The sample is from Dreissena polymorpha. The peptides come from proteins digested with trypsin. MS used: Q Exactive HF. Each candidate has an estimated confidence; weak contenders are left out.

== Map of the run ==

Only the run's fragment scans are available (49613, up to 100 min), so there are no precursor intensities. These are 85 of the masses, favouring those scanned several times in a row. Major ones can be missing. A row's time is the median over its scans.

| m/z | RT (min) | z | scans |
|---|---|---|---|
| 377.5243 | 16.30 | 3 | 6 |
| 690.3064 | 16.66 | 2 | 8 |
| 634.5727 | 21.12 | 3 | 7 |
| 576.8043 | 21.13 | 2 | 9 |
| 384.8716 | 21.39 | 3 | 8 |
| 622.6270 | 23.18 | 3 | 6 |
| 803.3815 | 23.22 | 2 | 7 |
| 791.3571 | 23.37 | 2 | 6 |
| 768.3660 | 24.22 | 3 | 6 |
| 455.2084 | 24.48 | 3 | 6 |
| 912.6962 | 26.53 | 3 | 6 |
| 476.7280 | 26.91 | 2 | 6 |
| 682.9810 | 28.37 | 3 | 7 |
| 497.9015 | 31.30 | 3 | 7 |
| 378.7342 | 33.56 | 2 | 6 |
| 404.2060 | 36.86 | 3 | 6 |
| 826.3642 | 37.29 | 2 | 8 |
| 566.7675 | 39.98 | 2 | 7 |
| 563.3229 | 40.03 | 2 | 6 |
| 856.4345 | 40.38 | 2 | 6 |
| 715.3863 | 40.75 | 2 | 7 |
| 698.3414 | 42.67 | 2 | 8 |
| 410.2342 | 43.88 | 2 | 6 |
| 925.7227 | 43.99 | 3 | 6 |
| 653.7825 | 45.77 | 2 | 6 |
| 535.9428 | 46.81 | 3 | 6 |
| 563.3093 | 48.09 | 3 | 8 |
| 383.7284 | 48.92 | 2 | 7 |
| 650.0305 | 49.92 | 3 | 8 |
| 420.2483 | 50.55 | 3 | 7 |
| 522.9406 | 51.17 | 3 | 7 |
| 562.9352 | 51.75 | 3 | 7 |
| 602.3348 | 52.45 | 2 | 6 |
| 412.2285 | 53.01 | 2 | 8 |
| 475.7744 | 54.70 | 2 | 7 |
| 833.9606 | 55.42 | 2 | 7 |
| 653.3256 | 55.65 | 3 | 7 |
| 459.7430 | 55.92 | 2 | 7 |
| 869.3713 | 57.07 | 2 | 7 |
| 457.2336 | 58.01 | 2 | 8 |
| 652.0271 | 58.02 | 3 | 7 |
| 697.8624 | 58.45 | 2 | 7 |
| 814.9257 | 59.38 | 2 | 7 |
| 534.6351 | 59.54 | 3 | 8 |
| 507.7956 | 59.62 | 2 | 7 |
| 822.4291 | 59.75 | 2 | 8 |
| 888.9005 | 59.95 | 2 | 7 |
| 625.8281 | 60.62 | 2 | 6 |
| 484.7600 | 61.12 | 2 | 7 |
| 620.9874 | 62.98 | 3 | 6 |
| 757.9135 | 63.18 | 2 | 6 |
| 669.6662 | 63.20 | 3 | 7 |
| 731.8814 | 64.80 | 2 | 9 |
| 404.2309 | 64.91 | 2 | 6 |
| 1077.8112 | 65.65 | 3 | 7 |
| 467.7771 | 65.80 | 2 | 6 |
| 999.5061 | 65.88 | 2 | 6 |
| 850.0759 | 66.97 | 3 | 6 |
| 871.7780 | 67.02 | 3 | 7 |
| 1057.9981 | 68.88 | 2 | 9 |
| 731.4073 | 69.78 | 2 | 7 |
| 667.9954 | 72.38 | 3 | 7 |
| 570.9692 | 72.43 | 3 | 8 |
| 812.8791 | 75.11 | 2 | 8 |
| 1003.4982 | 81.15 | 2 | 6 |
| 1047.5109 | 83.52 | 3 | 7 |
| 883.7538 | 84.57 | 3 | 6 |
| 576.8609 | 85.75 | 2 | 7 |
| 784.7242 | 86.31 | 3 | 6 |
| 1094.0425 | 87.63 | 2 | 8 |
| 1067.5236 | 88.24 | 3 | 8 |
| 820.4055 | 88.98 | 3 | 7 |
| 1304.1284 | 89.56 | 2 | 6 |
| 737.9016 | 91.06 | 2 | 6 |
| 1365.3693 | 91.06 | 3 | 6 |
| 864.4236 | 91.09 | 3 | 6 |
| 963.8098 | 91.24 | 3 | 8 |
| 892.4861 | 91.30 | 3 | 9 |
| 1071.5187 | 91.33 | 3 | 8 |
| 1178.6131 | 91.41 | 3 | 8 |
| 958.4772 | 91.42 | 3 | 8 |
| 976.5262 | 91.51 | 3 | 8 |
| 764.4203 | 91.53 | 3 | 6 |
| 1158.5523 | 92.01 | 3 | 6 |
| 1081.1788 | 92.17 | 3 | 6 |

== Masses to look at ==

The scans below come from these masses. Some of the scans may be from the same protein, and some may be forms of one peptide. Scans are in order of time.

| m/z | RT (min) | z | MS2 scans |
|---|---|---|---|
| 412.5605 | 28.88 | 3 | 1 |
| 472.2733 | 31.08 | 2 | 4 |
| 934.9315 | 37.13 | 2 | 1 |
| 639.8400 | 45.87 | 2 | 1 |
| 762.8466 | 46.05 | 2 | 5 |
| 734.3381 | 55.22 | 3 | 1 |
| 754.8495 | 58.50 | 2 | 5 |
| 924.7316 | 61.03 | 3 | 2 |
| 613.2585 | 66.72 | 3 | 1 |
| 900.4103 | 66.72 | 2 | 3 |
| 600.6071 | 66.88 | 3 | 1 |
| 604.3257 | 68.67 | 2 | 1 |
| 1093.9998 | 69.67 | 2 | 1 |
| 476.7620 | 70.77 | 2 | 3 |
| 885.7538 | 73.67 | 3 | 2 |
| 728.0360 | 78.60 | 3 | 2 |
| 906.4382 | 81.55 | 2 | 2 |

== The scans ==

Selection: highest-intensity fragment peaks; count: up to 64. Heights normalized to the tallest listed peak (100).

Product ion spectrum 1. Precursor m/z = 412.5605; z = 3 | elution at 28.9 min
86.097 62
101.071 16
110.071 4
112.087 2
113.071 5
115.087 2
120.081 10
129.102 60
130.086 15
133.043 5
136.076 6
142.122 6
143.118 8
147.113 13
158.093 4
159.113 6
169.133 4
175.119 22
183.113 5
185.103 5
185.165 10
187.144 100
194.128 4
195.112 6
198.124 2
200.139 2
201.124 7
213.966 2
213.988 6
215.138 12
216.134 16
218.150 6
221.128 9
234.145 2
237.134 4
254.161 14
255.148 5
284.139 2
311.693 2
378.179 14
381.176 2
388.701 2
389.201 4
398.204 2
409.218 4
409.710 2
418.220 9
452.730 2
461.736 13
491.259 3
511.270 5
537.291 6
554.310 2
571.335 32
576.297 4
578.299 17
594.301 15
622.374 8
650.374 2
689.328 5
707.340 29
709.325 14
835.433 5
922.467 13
Matched peaks: 147.113 y1 +K | 218.150 y2 +A | 378.179 y3 +C[Carbamidomethyl] | 491.259 y4 +L | 578.299 y5 +S | 707.340 y6 +E | 835.433 y7 +K | 418.220 y7^2 | 922.467 y8 +S | 461.736 y8^2 | 511.270 y9^2 +V | 215.138 b2 +TL | 129.102 y1-18 | 130.086 y1-17 | 200.139 y2-18 | 201.124 y2-17 | 689.328 y6-18 | 409.218 y7-18^2 | 409.710 y7-17^2 | 452.730 y8-18^2 | 187.144 a2 | 198.124 int SK-18 | 216.134 int SK | 86.097 Imm-L/I | 133.043 Imm-C(cam)
Best candidate: TLVSKESLC[Carbamidomethyl]AK
Assignment confidence: almost certain
Protein: Alpha-2-macroglobulin (DPMN_107739, A0A9D4K7I7)

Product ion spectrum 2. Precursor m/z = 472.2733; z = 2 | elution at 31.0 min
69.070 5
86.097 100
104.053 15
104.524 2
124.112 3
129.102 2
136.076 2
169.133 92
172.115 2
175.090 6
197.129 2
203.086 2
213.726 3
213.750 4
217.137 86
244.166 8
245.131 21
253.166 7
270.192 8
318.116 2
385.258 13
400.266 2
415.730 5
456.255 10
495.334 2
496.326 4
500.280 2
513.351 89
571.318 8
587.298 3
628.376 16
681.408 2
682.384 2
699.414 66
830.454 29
Matched peaks: 244.166 y2 +PK | 400.266 y3 +R | 513.351 y4 +L | 628.376 y5 +D | 699.414 y6 +A | 830.454 y7 +M | 415.730 y7^2 | 245.131 b2 +IM | 129.102 y1-18 | 496.326 y4-17 | 681.408 y6-18 | 682.384 y6-17 | 217.137 a2 | 175.090 int MA-28 | 203.086 int MA | 270.192 int LR | 456.255 int ADLR | 86.097 Imm-L/I | 104.053 Imm-M
Best candidate: IMADLRPK
Assignment confidence: almost certain
Protein: Alpha-2-macroglobulin (DPMN_107739, A0A9D4K7I7)

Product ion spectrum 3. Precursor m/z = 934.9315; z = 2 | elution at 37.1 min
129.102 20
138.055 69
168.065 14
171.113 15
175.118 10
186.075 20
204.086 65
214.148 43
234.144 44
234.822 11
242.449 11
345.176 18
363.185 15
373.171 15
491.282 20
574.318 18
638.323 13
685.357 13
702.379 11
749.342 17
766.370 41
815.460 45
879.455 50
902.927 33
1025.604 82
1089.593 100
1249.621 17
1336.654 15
Matched peaks: 234.144 y2 +SK | 363.185 y3 +E | 491.282 y4 +K | 638.323 y5 +M[Oxidation] | 766.370 y6 +Q | 879.455 y7 +L | 1089.593 y9 +PI | 1249.621 y10 +C[Carbamidomethyl] | 1336.654 y11 +S | 171.113 b2 +LG | 373.171 b4 +SD | 129.102 y1-18 | 345.176 y3-18 | 574.318 y5-64 | 702.379 y6-64 | 749.342 y6-17 | 815.460 y7-64 | 902.927 p-64^2
Best candidate: LGSDC[Carbamidomethyl]SC[Carbamidomethyl]PILQM[Oxidation]KESK
Assignment confidence: almost certain
Protein: Alpha-2-macroglobulin (DPMN_107739, A0A9D4K7I7)

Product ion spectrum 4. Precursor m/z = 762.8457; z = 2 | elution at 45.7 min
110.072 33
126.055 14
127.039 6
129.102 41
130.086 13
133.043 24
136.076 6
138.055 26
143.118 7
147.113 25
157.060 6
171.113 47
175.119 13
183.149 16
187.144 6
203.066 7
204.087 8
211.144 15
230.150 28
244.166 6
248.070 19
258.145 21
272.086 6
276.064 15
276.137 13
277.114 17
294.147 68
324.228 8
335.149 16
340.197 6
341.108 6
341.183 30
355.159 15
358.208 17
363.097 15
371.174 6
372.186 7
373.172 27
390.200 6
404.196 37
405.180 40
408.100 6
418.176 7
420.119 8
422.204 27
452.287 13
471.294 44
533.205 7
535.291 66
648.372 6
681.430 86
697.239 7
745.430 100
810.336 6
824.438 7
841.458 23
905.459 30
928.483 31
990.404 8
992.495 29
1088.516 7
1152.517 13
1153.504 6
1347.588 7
Compared with scan 3, this peptide measures about 344.17 Da lighter. Shared peaks include scan 3's b2 and b4. Shifted by that mass: scan 3's y4 to 147.113 (y1 here), y5 to 294.147 (y2 here), y6 to 422.204 (y3 here), y7 to 535.291 (y4 here), y9 to 745.430 (y6 here).
Matched peaks: 147.113 y1 +K | 294.147 y2 +M[Oxidation] | 422.204 y3 +Q | 535.291 y4 +L | 648.372 y5 +I | 745.430 y6 +P | 905.459 y7 +C[Carbamidomethyl] | 992.495 y8 +S | 1152.517 y9 +C[Carbamidomethyl] | 171.113 b2 +LG | 258.145 b3 +S | 373.172 b4 +D | 533.205 b5 +C[Carbamidomethyl] | 990.404 b9 | 129.102 y1-18 | 130.086 y1-17 | 276.137 y2-18 | 358.208 y3-64 | 404.196 y3-18 | 405.180 y3-17 | 471.294 y4-64 | 681.430 y6-64 | 841.458 y7-64 | 1088.516 y9-64 | 355.159 b4-18 | 143.118 a2 | 230.150 a3 | 183.149 int PI-28 | 203.066 int SD | 211.144 int PI | 248.070 int C[Carbamidomethyl]S | 276.064 int DC[Carbamidomethyl] | 324.228 int PIL | 363.097 int SDC[Carbamidomethyl] | 371.174 int C[Carbamidomethyl]PI | 408.100 int C[Carbamidomethyl]SC[Carbamidomethyl] | 420.119 int GSDC[Carbamidomethyl] | 452.287 int PILQ | 133.043 Imm-C(cam)
Best candidate: LGSDC[Carbamidomethyl]SC[Carbamidomethyl]PILQM[Oxidation]K
Assignment confidence: almost certain
Protein: Alpha-2-macroglobulin (DPMN_107739, A0A9D4K7I7)

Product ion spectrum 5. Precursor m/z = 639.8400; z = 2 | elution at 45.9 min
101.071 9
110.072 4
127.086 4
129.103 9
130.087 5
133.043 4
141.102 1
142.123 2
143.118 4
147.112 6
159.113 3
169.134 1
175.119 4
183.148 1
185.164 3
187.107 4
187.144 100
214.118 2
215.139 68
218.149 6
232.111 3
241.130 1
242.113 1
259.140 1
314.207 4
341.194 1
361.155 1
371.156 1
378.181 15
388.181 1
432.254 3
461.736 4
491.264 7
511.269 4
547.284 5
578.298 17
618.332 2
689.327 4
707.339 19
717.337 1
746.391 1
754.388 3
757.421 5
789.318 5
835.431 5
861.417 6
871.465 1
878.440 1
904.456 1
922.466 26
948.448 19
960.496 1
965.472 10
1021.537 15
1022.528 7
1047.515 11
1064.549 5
Relative to scan 1, this peptide measures about 43.01 Da heavier. The peaks in common include scan 1's b2, y1, y2, y3, y4, y5 and y6. Shifted by that mass: scan 1's y7 to 878.440, y8 to 965.472.
Matched peaks: 147.112 y1 +K | 218.149 y2 +A | 378.181 y3 +C[Carbamidomethyl] | 491.264 y4 +L | 578.298 y5 +S | 707.339 y6 +E | 878.440 y7 +K[Carbamyl] | 965.472 y8 +S | 1064.549 y9 +V | 215.139 b2 +TL | 314.207 b3 +V | 129.103 y1-18 | 130.087 y1-17 | 361.155 y3-17 | 689.327 y6-18 | 861.417 y7-17 | 948.448 y8-17 | 1047.515 y9-17 | 187.144 a2 | 159.113 int VS-28 | 187.107 int VS | 241.130 int SK[Carbamyl]-18 | 259.140 int SK[Carbamyl] | 388.181 int SK[Carbamyl]E | 133.043 Imm-C(cam)
Best candidate: TLVSK[Carbamyl]ESLC[Carbamidomethyl]AK
Assignment confidence: more likely than not
Not ruled out: [Carbamyl]-TLVSKESLC[Carbamidomethyl]AK, less likely
Protein: Alpha-2-macroglobulin (DPMN_107739, A0A9D4K7I7)

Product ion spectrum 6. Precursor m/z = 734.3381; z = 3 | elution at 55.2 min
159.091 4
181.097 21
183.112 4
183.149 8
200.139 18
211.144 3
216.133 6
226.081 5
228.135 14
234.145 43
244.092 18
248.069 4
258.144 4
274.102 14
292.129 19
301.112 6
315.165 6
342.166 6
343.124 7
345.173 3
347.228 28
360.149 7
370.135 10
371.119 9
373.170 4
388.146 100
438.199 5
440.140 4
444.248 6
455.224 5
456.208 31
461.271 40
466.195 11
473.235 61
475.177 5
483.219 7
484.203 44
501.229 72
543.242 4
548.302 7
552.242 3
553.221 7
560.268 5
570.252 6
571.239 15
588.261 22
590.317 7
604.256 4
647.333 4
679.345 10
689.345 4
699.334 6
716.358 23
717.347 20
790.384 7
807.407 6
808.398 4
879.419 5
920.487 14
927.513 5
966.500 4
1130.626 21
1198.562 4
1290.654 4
Matched peaks: 234.145 y2 +SK | 548.302 y4 +K[Carbamidomethyl]E | 679.345 y5 +M | 807.407 y6 +Q | 920.487 y7 +L | 1130.626 y9 +PI | 1290.654 y10 +C[Carbamidomethyl] | 689.345 y11^2 +S | 292.129 b2 +YQ | 216.133 y2-18 | 345.173 y3-18 | 790.384 y6-17
Best candidate: YQLGSDC[Carbamidomethyl]SC[Carbamidomethyl]PILQMK[Carbamidomethyl]ESK
Assignment confidence: more likely than not
Not ruled out: YQLGSDC[Carbamidomethyl]SC[Carbamidomethyl]PILQMKE[Carbamidomethyl]SK, less likely
Protein: Alpha-2-macroglobulin (DPMN_107739, A0A9D4K7I7), if the peptide is right

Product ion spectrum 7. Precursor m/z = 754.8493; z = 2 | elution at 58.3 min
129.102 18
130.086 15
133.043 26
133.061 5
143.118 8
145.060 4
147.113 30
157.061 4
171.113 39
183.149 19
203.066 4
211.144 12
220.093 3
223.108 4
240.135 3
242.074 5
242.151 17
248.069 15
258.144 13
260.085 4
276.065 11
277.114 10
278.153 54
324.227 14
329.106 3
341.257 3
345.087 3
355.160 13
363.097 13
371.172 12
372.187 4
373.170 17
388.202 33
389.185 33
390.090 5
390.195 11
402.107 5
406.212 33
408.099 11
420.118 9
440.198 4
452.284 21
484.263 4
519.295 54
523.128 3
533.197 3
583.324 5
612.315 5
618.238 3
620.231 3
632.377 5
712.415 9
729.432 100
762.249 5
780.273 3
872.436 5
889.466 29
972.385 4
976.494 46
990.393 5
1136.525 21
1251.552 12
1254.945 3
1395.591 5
Relative to scan 4, this peptide measures about 15.99 Da lighter. The peaks in common include that scan's b2, b3, b4, b5, b9 and y1. Moved by the same mass: that scan's y2 to 278.153, y3 to 406.212, y4 to 519.295, y5 to 632.377, y6 to 729.432.
Matched peaks: 147.113 y1 +K | 278.153 y2 +M | 406.212 y3 +Q | 519.295 y4 +L | 632.377 y5 +I | 729.432 y6 +P | 889.466 y7 +C[Carbamidomethyl] | 976.494 y8 +S | 1136.525 y9 +C[Carbamidomethyl] | 1251.552 y10 +D | 171.113 b2 +LG | 258.144 b3 +S | 373.170 b4 +D | 533.197 b5 +C[Carbamidomethyl] | 620.231 b6 +S | 990.393 b9 +C[Carbamidomethyl]PI | 129.102 y1-18 | 130.086 y1-17 | 388.202 y3-18 | 389.185 y3-17 | 872.436 y7-17 | 240.135 b3-18 | 355.160 b4-18 | 762.249 b7-18 | 972.385 b9-18 | 143.118 a2 | 145.060 int GS | 183.149 int PI-28 | 203.066 int SD | 211.144 int PI | 242.151 int LQ | 248.069 int C[Carbamidomethyl]S | 276.065 int DC[Carbamidomethyl] | 324.227 int PIL | 345.087 int SDC[Carbamidomethyl]-18 | 363.097 int SDC[Carbamidomethyl] | 371.172 int C[Carbamidomethyl]PI | 390.090 int C[Carbamidomethyl]SC[Carbamidomethyl]-18 | 408.099 int C[Carbamidomethyl]SC[Carbamidomethyl] | 420.118 int GSDC[Carbamidomethyl] | 452.284 int PILQ | 523.128 int DC[Carbamidomethyl]SC[Carbamidomethyl] | 583.324 int PILQM | 133.043 Imm-C(cam)
Best candidate: LGSDC[Carbamidomethyl]SC[Carbamidomethyl]PILQMK
Assignment confidence: almost certain
Protein: Alpha-2-macroglobulin (DPMN_107739, A0A9D4K7I7)

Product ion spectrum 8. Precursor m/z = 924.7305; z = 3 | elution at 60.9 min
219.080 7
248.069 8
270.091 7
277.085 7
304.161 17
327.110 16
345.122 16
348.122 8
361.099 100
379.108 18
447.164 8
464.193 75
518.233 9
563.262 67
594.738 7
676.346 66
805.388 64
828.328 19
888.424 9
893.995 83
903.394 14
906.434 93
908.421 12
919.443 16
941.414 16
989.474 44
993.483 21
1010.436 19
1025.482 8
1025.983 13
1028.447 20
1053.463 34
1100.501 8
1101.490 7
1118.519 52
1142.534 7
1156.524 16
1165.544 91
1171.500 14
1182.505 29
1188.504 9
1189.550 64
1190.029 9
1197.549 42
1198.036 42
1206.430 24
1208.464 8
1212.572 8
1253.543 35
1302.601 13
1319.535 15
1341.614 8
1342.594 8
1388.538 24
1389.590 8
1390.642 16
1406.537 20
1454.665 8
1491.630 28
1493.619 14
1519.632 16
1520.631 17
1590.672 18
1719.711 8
Matched peaks: 304.161 y2 +ER | 464.193 y3 +C[Carbamidomethyl] | 563.262 y4 +V | 676.346 y5 +L | 805.388 y6 +E | 906.434 y7 +T | 1053.463 y8 +M[Oxidation] | 1182.505 y9 +E | 1253.543 y10 +A | 919.443 y15^2 | 1025.482 y17^2 +PD | 1197.549 y20^2 +PSC[Carbamidomethyl] | 219.080 b2 +MS | 379.108 b3 +C[Carbamidomethyl] | 1206.430 b10 | 1319.535 b11 +I | 1406.537 b12 +S | 1519.632 b13 +I | 1590.672 b14 +A | 1719.711 b15 +E | 447.164 y3-17 | 888.424 y7-18 | 989.474 y8-64 | 518.233 y8-18^2 | 1118.519 y9-64 | 1189.550 y10-64 | 993.483 y17-64^2 | 1165.544 y20-64^2 | 361.099 b3-18 | 1388.538 b12-18 | 1491.630 a13 | 903.394 p-64^3 | 248.069 int SC[Carbamidomethyl] | 277.085 int EM[Oxidation] | 327.110 int SC[Carbamidomethyl]P-18 | 345.122 int SC[Carbamidomethyl]P | 348.122 int AEM[Oxidation] | 1025.983 y17^2 13C | 1520.631 b13 13C
Best candidate: MSC[Carbamidomethyl]PSC[Carbamidomethyl]PDRDISIAEM[Oxidation]TELVC[Carbamidomethyl]ER
Assignment confidence: almost certain
Protein: Alpha-2-macroglobulin (DPMN_107739, A0A9D4K7I7)

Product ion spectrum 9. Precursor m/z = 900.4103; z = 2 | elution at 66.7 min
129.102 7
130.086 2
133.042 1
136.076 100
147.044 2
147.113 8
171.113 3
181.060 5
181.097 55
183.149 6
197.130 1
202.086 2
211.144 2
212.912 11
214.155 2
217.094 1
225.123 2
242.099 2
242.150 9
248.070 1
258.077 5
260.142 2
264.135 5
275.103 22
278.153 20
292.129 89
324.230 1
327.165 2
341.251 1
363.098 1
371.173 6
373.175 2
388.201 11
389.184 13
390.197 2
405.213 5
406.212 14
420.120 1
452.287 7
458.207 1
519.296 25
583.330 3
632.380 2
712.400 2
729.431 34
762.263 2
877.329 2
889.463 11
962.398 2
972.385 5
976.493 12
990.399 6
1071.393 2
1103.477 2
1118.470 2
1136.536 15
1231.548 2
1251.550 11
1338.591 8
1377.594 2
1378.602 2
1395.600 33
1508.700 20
Relative to scan 7, the neutral mass is about 291.12 Da heavier. Recurring here: scan 7's y3, y4, y5, y6, y7, y8, y9 and y10.
Matched peaks: 147.113 y1 +K | 278.153 y2 +M | 406.212 y3 +Q | 519.296 y4 +L | 632.380 y5 +I | 729.431 y6 +P | 889.463 y7 +C[Carbamidomethyl] | 976.493 y8 +S | 1136.536 y9 +C[Carbamidomethyl] | 1251.550 y10 +D | 1338.591 y11 +S | 1395.600 y12 +G | 1508.700 y13 +L | 292.129 b2 +YQ | 405.213 b3 +L | 1071.393 b9 | 129.102 y1-18 | 130.086 y1-17 | 260.142 y2-18 | 388.201 y3-18 | 389.184 y3-17 | 712.400 y6-17 | 275.103 b2-17 | 1377.594 b12-17 | 264.135 a2 | 171.113 int LG | 183.149 int PI-28 | 211.144 int PI | 214.155 int QL-28 | 242.150 int QL | 248.070 int C[Carbamidomethyl]S | 324.230 int PIL | 363.098 int SDC[Carbamidomethyl] | 371.173 int C[Carbamidomethyl]PI | 420.120 int GSDC[Carbamidomethyl] | 452.287 int PILQ | 458.207 int SC[Carbamidomethyl]PI | 583.330 int PILQM | 133.042 Imm-C(cam) | 136.076 Imm-Y | 1378.602 b12-17 13C
Best candidate: YQLGSDC[Carbamidomethyl]SC[Carbamidomethyl]PILQMK
Assignment confidence: almost certain
Protein: Alpha-2-macroglobulin (DPMN_107739, A0A9D4K7I7)

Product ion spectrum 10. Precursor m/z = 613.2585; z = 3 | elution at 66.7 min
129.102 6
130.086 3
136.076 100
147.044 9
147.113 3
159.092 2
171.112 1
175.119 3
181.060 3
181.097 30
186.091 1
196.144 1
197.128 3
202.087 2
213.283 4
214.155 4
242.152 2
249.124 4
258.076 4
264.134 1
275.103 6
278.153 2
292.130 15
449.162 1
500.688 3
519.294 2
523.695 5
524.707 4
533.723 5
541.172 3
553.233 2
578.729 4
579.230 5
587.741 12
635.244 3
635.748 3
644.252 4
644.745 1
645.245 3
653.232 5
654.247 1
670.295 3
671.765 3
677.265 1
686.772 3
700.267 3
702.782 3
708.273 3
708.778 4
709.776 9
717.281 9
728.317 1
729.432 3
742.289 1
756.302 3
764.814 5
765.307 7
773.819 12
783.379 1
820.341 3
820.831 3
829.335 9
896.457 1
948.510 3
Against scan 9, the neutral mass is about 37.95 Da heavier. The peaks in common include scan 9's b2, y1, y2, y4 and y6.
Matched peaks: 147.113 y1 +K | 278.153 y2 +M | 519.294 y4 +LQ | 729.432 y6 +PI | 717.281 y12^2 | 773.819 y13^2 +L | 292.130 b2 +YQ | 129.102 y1-18 | 130.086 y1-17 | 708.273 y12-18^2 | 764.814 y13-18^2 | 765.307 y13-17^2 | 829.335 y14-17^2 | 275.103 b2-17 | 264.134 a2 | 171.112 int LG | 214.155 int QL-28 | 242.152 int QL | 136.076 Imm-Y | 708.778 y12-18^2 13C
Best candidate: YQLGSDC[Carbamidomethyl]SC[Carbamidomethyl]PILQMK with a calcium ion in place of two protons (+37.947 Da); the site is not settled
Assignment confidence: highly likely
Protein: Alpha-2-macroglobulin (DPMN_107739, A0A9D4K7I7)

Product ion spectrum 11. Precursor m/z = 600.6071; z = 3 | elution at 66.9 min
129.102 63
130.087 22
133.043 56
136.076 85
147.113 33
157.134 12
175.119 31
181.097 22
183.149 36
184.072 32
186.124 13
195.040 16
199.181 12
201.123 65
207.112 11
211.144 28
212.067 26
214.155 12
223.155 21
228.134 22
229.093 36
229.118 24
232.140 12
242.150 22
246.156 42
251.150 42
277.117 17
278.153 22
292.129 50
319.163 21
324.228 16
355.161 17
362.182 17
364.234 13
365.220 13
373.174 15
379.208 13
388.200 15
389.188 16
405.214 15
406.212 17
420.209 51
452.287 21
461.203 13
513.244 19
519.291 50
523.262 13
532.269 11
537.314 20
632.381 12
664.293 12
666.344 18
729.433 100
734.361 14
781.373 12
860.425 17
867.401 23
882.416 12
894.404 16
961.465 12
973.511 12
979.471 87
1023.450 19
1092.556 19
The same neutral mass as scan 9, at another charge and at about the same time. The peaks in common include that scan's b2, b3, y1, y2, y3, y4, y5 and y6.
Matched peaks: 147.113 y1 +K | 278.153 y2 +M | 406.212 y3 +Q | 519.291 y4 +L | 632.381 y5 +I | 729.433 y6 +P | 365.220 y6^2 | 292.129 b2 +YQ | 405.214 b3 +L | 664.293 b6 +GSD | 129.102 y1-18 | 130.087 y1-17 | 388.200 y3-18 | 389.188 y3-17 | 324.228 int PIL | 373.174 int LGSD | 452.287 int PILQ | 133.043 Imm-C(cam) | 136.076 Imm-Y
Best candidate: YQLGSDC[Carbamidomethyl]SC[Carbamidomethyl]PILQMK
Assignment confidence: almost certain
Protein: Alpha-2-macroglobulin (DPMN_107739, A0A9D4K7I7)
Probably mixed in: NNVQIHLPTDFVTGDK, charge 3, m/z 599.98; its peaks: 229.093 b2 | 319.163 y3 | 420.209 y4 | 666.344 y6 | 781.373 y7 | 882.416 y8 | 979.471 y9 | 1092.556 y10

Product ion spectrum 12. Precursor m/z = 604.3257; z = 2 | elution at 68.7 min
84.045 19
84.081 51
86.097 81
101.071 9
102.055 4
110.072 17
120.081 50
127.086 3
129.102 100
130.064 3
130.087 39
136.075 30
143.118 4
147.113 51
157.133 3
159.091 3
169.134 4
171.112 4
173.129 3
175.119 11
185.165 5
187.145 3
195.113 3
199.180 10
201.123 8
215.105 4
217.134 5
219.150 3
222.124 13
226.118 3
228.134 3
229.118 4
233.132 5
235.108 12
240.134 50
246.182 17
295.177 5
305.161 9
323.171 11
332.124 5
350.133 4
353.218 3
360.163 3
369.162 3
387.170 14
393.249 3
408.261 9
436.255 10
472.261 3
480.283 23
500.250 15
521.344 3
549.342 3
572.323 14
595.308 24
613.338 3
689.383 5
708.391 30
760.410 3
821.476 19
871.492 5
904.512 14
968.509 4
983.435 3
Matched peaks: 147.113 y1 +K | 246.182 y2 +V | 393.249 y3 +F | 480.283 y4 +S | 595.308 y5 +D | 708.391 y6 +L | 821.476 y7 +I | 968.509 y8 +M[Oxidation] | 240.134 b2 +[Gln->pyro-Glu]-QK | 387.170 b3 +M[Oxidation] | 500.250 b4 +I | 613.338 b5 +L | 129.102 y1-18 | 130.087 y1-17 | 904.512 y8-64 | 222.124 b2-18 | 323.171 b3-64 | 369.162 b3-18 | 436.255 b4-64 | 549.342 b5-64 | 84.045 a1 | 472.261 a4 | 572.323 p-64^2 | 201.123 int LD-28 | 229.118 int LD | 235.108 int SF | 332.124 int DSF-18 | 350.133 int DSF | 84.081 Imm-K-17 | 86.097 Imm-L/I | 101.071 Imm-Q | 120.081 Imm-F
Best candidate: [Gln->pyro-Glu]-QKM[Oxidation]ILDSFVK
Assignment confidence: almost certain
Protein: Alpha-2-macroglobulin (DPMN_107739, A0A9D4K7I7)

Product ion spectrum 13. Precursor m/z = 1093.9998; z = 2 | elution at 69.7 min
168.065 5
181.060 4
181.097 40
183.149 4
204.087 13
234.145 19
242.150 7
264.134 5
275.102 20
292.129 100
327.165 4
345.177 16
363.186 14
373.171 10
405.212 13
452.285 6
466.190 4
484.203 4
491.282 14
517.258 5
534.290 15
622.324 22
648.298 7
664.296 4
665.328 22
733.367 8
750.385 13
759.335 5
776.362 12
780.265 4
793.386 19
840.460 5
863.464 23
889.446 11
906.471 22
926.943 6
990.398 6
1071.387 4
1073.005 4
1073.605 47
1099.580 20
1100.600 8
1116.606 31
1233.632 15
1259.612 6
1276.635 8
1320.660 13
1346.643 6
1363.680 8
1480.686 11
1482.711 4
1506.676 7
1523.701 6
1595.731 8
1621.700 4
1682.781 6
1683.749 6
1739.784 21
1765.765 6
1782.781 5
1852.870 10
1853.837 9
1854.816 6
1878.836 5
Against scan 9, this peptide measures about 387.18 Da heavier. Recurring here: that scan's b2, b3 and b9. Moved by the same mass: scan 9's y1 to 534.290 (y4 here), y2 to 665.328 (y5 here), y3 to 793.386 (y6 here), y4 to 906.471 (y7 here), y6 to 1116.606 (y9 here).
Matched peaks: 234.145 y2 +SK | 363.186 y3 +E | 534.290 y4 +K[Carbamyl] | 665.328 y5 +M | 793.386 y6 +Q | 906.471 y7 +L | 1116.606 y9 +PI | 1276.635 y10 +C[Carbamidomethyl] | 1363.680 y11 +S | 1523.701 y12 +C[Carbamidomethyl] | 1782.781 y15 +GSD | 292.129 b2 +YQ | 405.212 b3 +L | 664.296 b6 +GSD | 1071.387 b9 +C[Carbamidomethyl]SC[Carbamidomethyl] | 345.177 y3-18 | 517.258 y4-17 | 648.298 y5-17 | 776.362 y6-17 | 889.446 y7-17 | 1099.580 y9-17 | 1259.612 y10-17 | 1346.643 y11-17 | 1506.676 y12-17 | 1621.700 y13-17 | 1765.765 y15-17 | 1878.836 y16-17 | 275.102 b2-17 | 264.134 a2 | 242.150 int QL | 373.171 int LGSD | 452.285 int PILQ
Best candidate: YQLGSDC[Carbamidomethyl]SC[Carbamidomethyl]PILQMK[Carbamyl]ESK
Assignment confidence: highly likely
Protein: Alpha-2-macroglobulin (DPMN_107739, A0A9D4K7I7)

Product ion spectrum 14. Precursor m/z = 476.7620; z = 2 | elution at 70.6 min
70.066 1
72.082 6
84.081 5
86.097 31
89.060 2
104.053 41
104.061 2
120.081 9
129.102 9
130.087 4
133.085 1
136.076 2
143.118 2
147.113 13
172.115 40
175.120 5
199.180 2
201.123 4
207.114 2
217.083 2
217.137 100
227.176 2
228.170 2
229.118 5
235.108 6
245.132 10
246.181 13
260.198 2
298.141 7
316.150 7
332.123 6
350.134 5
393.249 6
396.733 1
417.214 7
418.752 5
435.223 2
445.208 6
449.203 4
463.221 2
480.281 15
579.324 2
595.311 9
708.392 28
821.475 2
Relative to scan 12, the neutral mass is about 255.13 Da lighter. Recurring here: that scan's y1, y2, y3, y4, y5, y6 and y7.
Matched peaks: 147.113 y1 +K | 246.181 y2 +V | 393.249 y3 +F | 480.281 y4 +S | 595.311 y5 +D | 708.392 y6 +L | 821.475 y7 +I | 245.132 b2 +MI | 129.102 y1-18 | 130.087 y1-17 | 228.170 y2-18 | 217.137 a2 | 199.180 int IL-28 | 201.123 int LD-28 | 207.114 int SF-28 | 227.176 int IL | 229.118 int LD | 235.108 int SF | 298.141 int LDS-18 | 316.150 int LDS | 332.123 int DSF-18 | 350.134 int DSF | 449.203 int DSFV | 463.221 int LDSF | 72.082 Imm-V | 84.081 Imm-K-17 | 86.097 Imm-L/I | 104.053 Imm-M | 120.081 Imm-F
Best candidate: MILDSFVK
Assignment confidence: almost certain
Protein: Alpha-2-macroglobulin (DPMN_107739, A0A9D4K7I7)

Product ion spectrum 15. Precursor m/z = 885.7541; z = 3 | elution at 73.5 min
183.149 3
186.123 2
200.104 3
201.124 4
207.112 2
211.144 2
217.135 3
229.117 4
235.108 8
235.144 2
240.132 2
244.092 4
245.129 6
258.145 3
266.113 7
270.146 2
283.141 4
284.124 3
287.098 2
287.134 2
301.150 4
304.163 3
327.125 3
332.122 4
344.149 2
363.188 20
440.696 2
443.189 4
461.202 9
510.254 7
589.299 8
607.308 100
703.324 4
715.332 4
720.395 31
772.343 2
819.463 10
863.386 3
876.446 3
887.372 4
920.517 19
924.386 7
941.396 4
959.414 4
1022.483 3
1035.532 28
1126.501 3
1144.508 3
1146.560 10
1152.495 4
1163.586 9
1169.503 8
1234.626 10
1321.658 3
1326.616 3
Matched peaks: 363.188 y3 +SEK | 510.254 y4 +F | 607.308 y5 +P | 304.163 y5^2 | 720.395 y6 +L | 819.463 y7 +V | 920.517 y8 +T | 1035.532 y9 +D | 1163.586 y10 +Q | 1234.626 y11 +A | 1321.658 y12 +S | 301.150 b2 +EK[Carbamyl] | 715.332 b6 | 959.414 b8 +ED | 258.145 y2-18 | 589.299 y5-18 | 1146.560 y10-17 | 283.141 b2-18 | 284.124 b2-17 | 941.396 b8-18 | 1169.503 b10-18 | 183.149 int LP-28 | 200.104 int AQ | 201.124 int TV | 207.112 int FS-28 | 211.144 int LP | 217.135 int PF-28 | 229.117 int DI | 235.108 int FS | 244.092 int QD | 245.129 int PF | 287.098 int GDN | 287.134 int SAQ | 461.202 int PFSE
Best candidate: EK[Carbamyl]GDNKEDIDFSAQDTVLPFSEK
Assignment confidence: more likely than not
Not ruled out: EKGDNK[Carbamyl]EDIDFSAQDTVLPFSEK, less likely
Protein: Alpha-2-macroglobulin (DPMN_107739, A0A9D4K7I7)

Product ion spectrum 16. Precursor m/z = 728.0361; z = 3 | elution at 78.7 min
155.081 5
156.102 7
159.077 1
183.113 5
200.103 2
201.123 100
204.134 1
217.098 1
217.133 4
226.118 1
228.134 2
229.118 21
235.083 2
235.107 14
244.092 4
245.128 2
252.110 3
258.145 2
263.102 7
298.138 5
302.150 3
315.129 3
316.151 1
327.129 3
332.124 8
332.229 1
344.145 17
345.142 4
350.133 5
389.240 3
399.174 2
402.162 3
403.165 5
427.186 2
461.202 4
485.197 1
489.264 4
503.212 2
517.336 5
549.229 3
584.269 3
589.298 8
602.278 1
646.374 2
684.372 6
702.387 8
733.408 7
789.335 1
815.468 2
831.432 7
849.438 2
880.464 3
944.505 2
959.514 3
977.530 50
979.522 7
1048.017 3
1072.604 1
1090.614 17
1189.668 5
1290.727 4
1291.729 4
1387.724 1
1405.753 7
Matched peaks: 389.240 y3 +LEK | 517.336 y4 +K | 646.374 y5 +E | 733.408 y6 +S | 977.530 y8 +PF | 489.264 y8^2 | 1090.614 y9 +L | 1189.668 y10 +V | 1290.727 y11 +T | 1405.753 y12 +D | 229.118 b2 +DI | 344.145 b3 +D | 258.145 y2-18 | 959.514 y8-18 | 1072.604 y9-18 | 201.123 a2 | 316.151 a3 | 159.077 int SA | 200.103 int AQ | 217.098 int FS-18 | 217.133 int PF-28 | 235.107 int FS | 244.092 int QD | 245.128 int PF | 263.102 int DF | 315.129 int AQD | 327.129 int QDT-18 | 332.124 int DFS-18 | 345.142 int QDT | 350.133 int DFS | 402.162 int SAQD | 461.202 int PFSE | 589.298 int PFSEK | 1291.729 y11 13C
Best candidate: DIDFSAQDTVLPFSEKLEK
Assignment confidence: almost certain
Protein: Alpha-2-macroglobulin (DPMN_107739, A0A9D4K7I7)

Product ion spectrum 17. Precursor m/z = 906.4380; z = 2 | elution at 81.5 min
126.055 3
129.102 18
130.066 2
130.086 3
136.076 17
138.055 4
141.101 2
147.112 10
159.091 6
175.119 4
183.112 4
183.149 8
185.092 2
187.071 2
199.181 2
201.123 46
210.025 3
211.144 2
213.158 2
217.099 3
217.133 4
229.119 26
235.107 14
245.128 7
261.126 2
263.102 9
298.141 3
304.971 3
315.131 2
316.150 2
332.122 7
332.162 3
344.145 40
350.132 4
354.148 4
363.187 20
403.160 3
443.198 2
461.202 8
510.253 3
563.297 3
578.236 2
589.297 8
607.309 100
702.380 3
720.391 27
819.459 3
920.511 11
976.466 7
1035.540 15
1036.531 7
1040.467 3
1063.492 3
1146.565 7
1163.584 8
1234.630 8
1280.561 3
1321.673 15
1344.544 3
Compared with scan 16, this peptide measures about 370.23 Da lighter. The peaks in common include scan 16's b2 and b3. Shifted by that mass: scan 16's y4 to 147.112 (y1 here), y6 to 363.187 (y3 here), y8 to 607.309 (y5 here), y9 to 720.391 (y6 here), y10 to 819.459 (y7 here).
Matched peaks: 147.112 y1 +K | 363.187 y3 +SE | 510.253 y4 +F | 607.309 y5 +P | 720.391 y6 +L | 819.459 y7 +V | 920.511 y8 +T | 1035.540 y9 +D | 1163.584 y10 +Q | 1234.630 y11 +A | 1321.673 y12 +S | 229.119 b2 +DI | 344.145 b3 +D | 129.102 y1-18 | 130.086 y1-17 | 589.297 y5-18 | 702.380 y6-18 | 1146.565 y10-17 | 201.123 a2 | 316.150 a3 | 183.149 int LP-28 | 211.144 int LP | 213.158 int VL | 217.099 int FS-18 | 217.133 int PF-28 | 235.107 int FS | 245.128 int PF | 263.102 int DF | 315.131 int AQD | 332.122 int DFS-18 | 332.162 int PFS | 350.132 int DFS | 461.202 int PFSE
Best candidate: DIDFSAQDTVLPFSEK
Assignment confidence: almost certain
Protein: Alpha-2-macroglobulin (DPMN_107739, A0A9D4K7I7)

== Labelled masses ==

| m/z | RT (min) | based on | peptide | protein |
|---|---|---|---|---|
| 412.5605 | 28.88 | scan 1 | TLVSKESLC[Carbamidomethyl]AK | Alpha-2-macroglobulin (A0A9D4K7I7) |
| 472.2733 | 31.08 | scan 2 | IMADLRPK | Alpha-2-macroglobulin (A0A9D4K7I7) |
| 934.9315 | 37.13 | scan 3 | LGSDC[Carbamidomethyl]SC[Carbamidomethyl]PILQM[Oxidation]KESK | Alpha-2-macroglobulin (A0A9D4K7I7) |
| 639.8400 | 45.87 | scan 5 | TLVSK[Carbamyl]ESLC[Carbamidomethyl]AK (site uncertain) | Alpha-2-macroglobulin (A0A9D4K7I7) |
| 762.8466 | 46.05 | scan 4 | LGSDC[Carbamidomethyl]SC[Carbamidomethyl]PILQM[Oxidation]K | Alpha-2-macroglobulin (A0A9D4K7I7) |
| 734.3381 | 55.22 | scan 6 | YQLGSDC[Carbamidomethyl]SC[Carbamidomethyl]PILQMK[Carbamidomethyl]ESK (uncertain) | Alpha-2-macroglobulin (A0A9D4K7I7), if the peptide is right |
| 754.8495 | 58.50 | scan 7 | LGSDC[Carbamidomethyl]SC[Carbamidomethyl]PILQMK | Alpha-2-macroglobulin (A0A9D4K7I7) |
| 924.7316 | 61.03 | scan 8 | MSC[Carbamidomethyl]PSC[Carbamidomethyl]PDRDISIAEM[Oxidation]TELVC[Carbamidomethyl]ER | Alpha-2-macroglobulin (A0A9D4K7I7) |
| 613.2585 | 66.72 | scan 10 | YQLGSDC[Carbamidomethyl]SC[Carbamidomethyl]PILQMK + a calcium ion in place of two protons (+37.947 Da) (site open) | Alpha-2-macroglobulin (A0A9D4K7I7) |
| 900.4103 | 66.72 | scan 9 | YQLGSDC[Carbamidomethyl]SC[Carbamidomethyl]PILQMK | Alpha-2-macroglobulin (A0A9D4K7I7) |
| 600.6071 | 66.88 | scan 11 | YQLGSDC[Carbamidomethyl]SC[Carbamidomethyl]PILQMK | Alpha-2-macroglobulin (A0A9D4K7I7) |
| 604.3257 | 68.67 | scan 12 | [Gln->pyro-Glu]-QKM[Oxidation]ILDSFVK | Alpha-2-macroglobulin (A0A9D4K7I7) |
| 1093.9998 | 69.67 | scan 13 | YQLGSDC[Carbamidomethyl]SC[Carbamidomethyl]PILQMK[Carbamyl]ESK | Alpha-2-macroglobulin (A0A9D4K7I7) |
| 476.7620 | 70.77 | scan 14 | MILDSFVK | Alpha-2-macroglobulin (A0A9D4K7I7) |
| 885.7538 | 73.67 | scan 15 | EK[Carbamyl]GDNKEDIDFSAQDTVLPFSEK (site uncertain) | Alpha-2-macroglobulin (A0A9D4K7I7) |
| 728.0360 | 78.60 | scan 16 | DIDFSAQDTVLPFSEKLEK | Alpha-2-macroglobulin (A0A9D4K7I7) |
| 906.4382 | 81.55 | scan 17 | DIDFSAQDTVLPFSEK | Alpha-2-macroglobulin (A0A9D4K7I7) |

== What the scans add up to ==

- Scans 1, 2, 3, 4, 5, 7, 8, 9, 10, 11, 12, 13, 14, 15, 16 and 17: 12 peptides of Alpha-2-macroglobulin (DPMN_107739, A0A9D4K7I7). These scans cover residues 1637-1659, 1679-1714, 1720-1745 and 1749-1759 of its 1786 residues. Scan 6 may belong here too.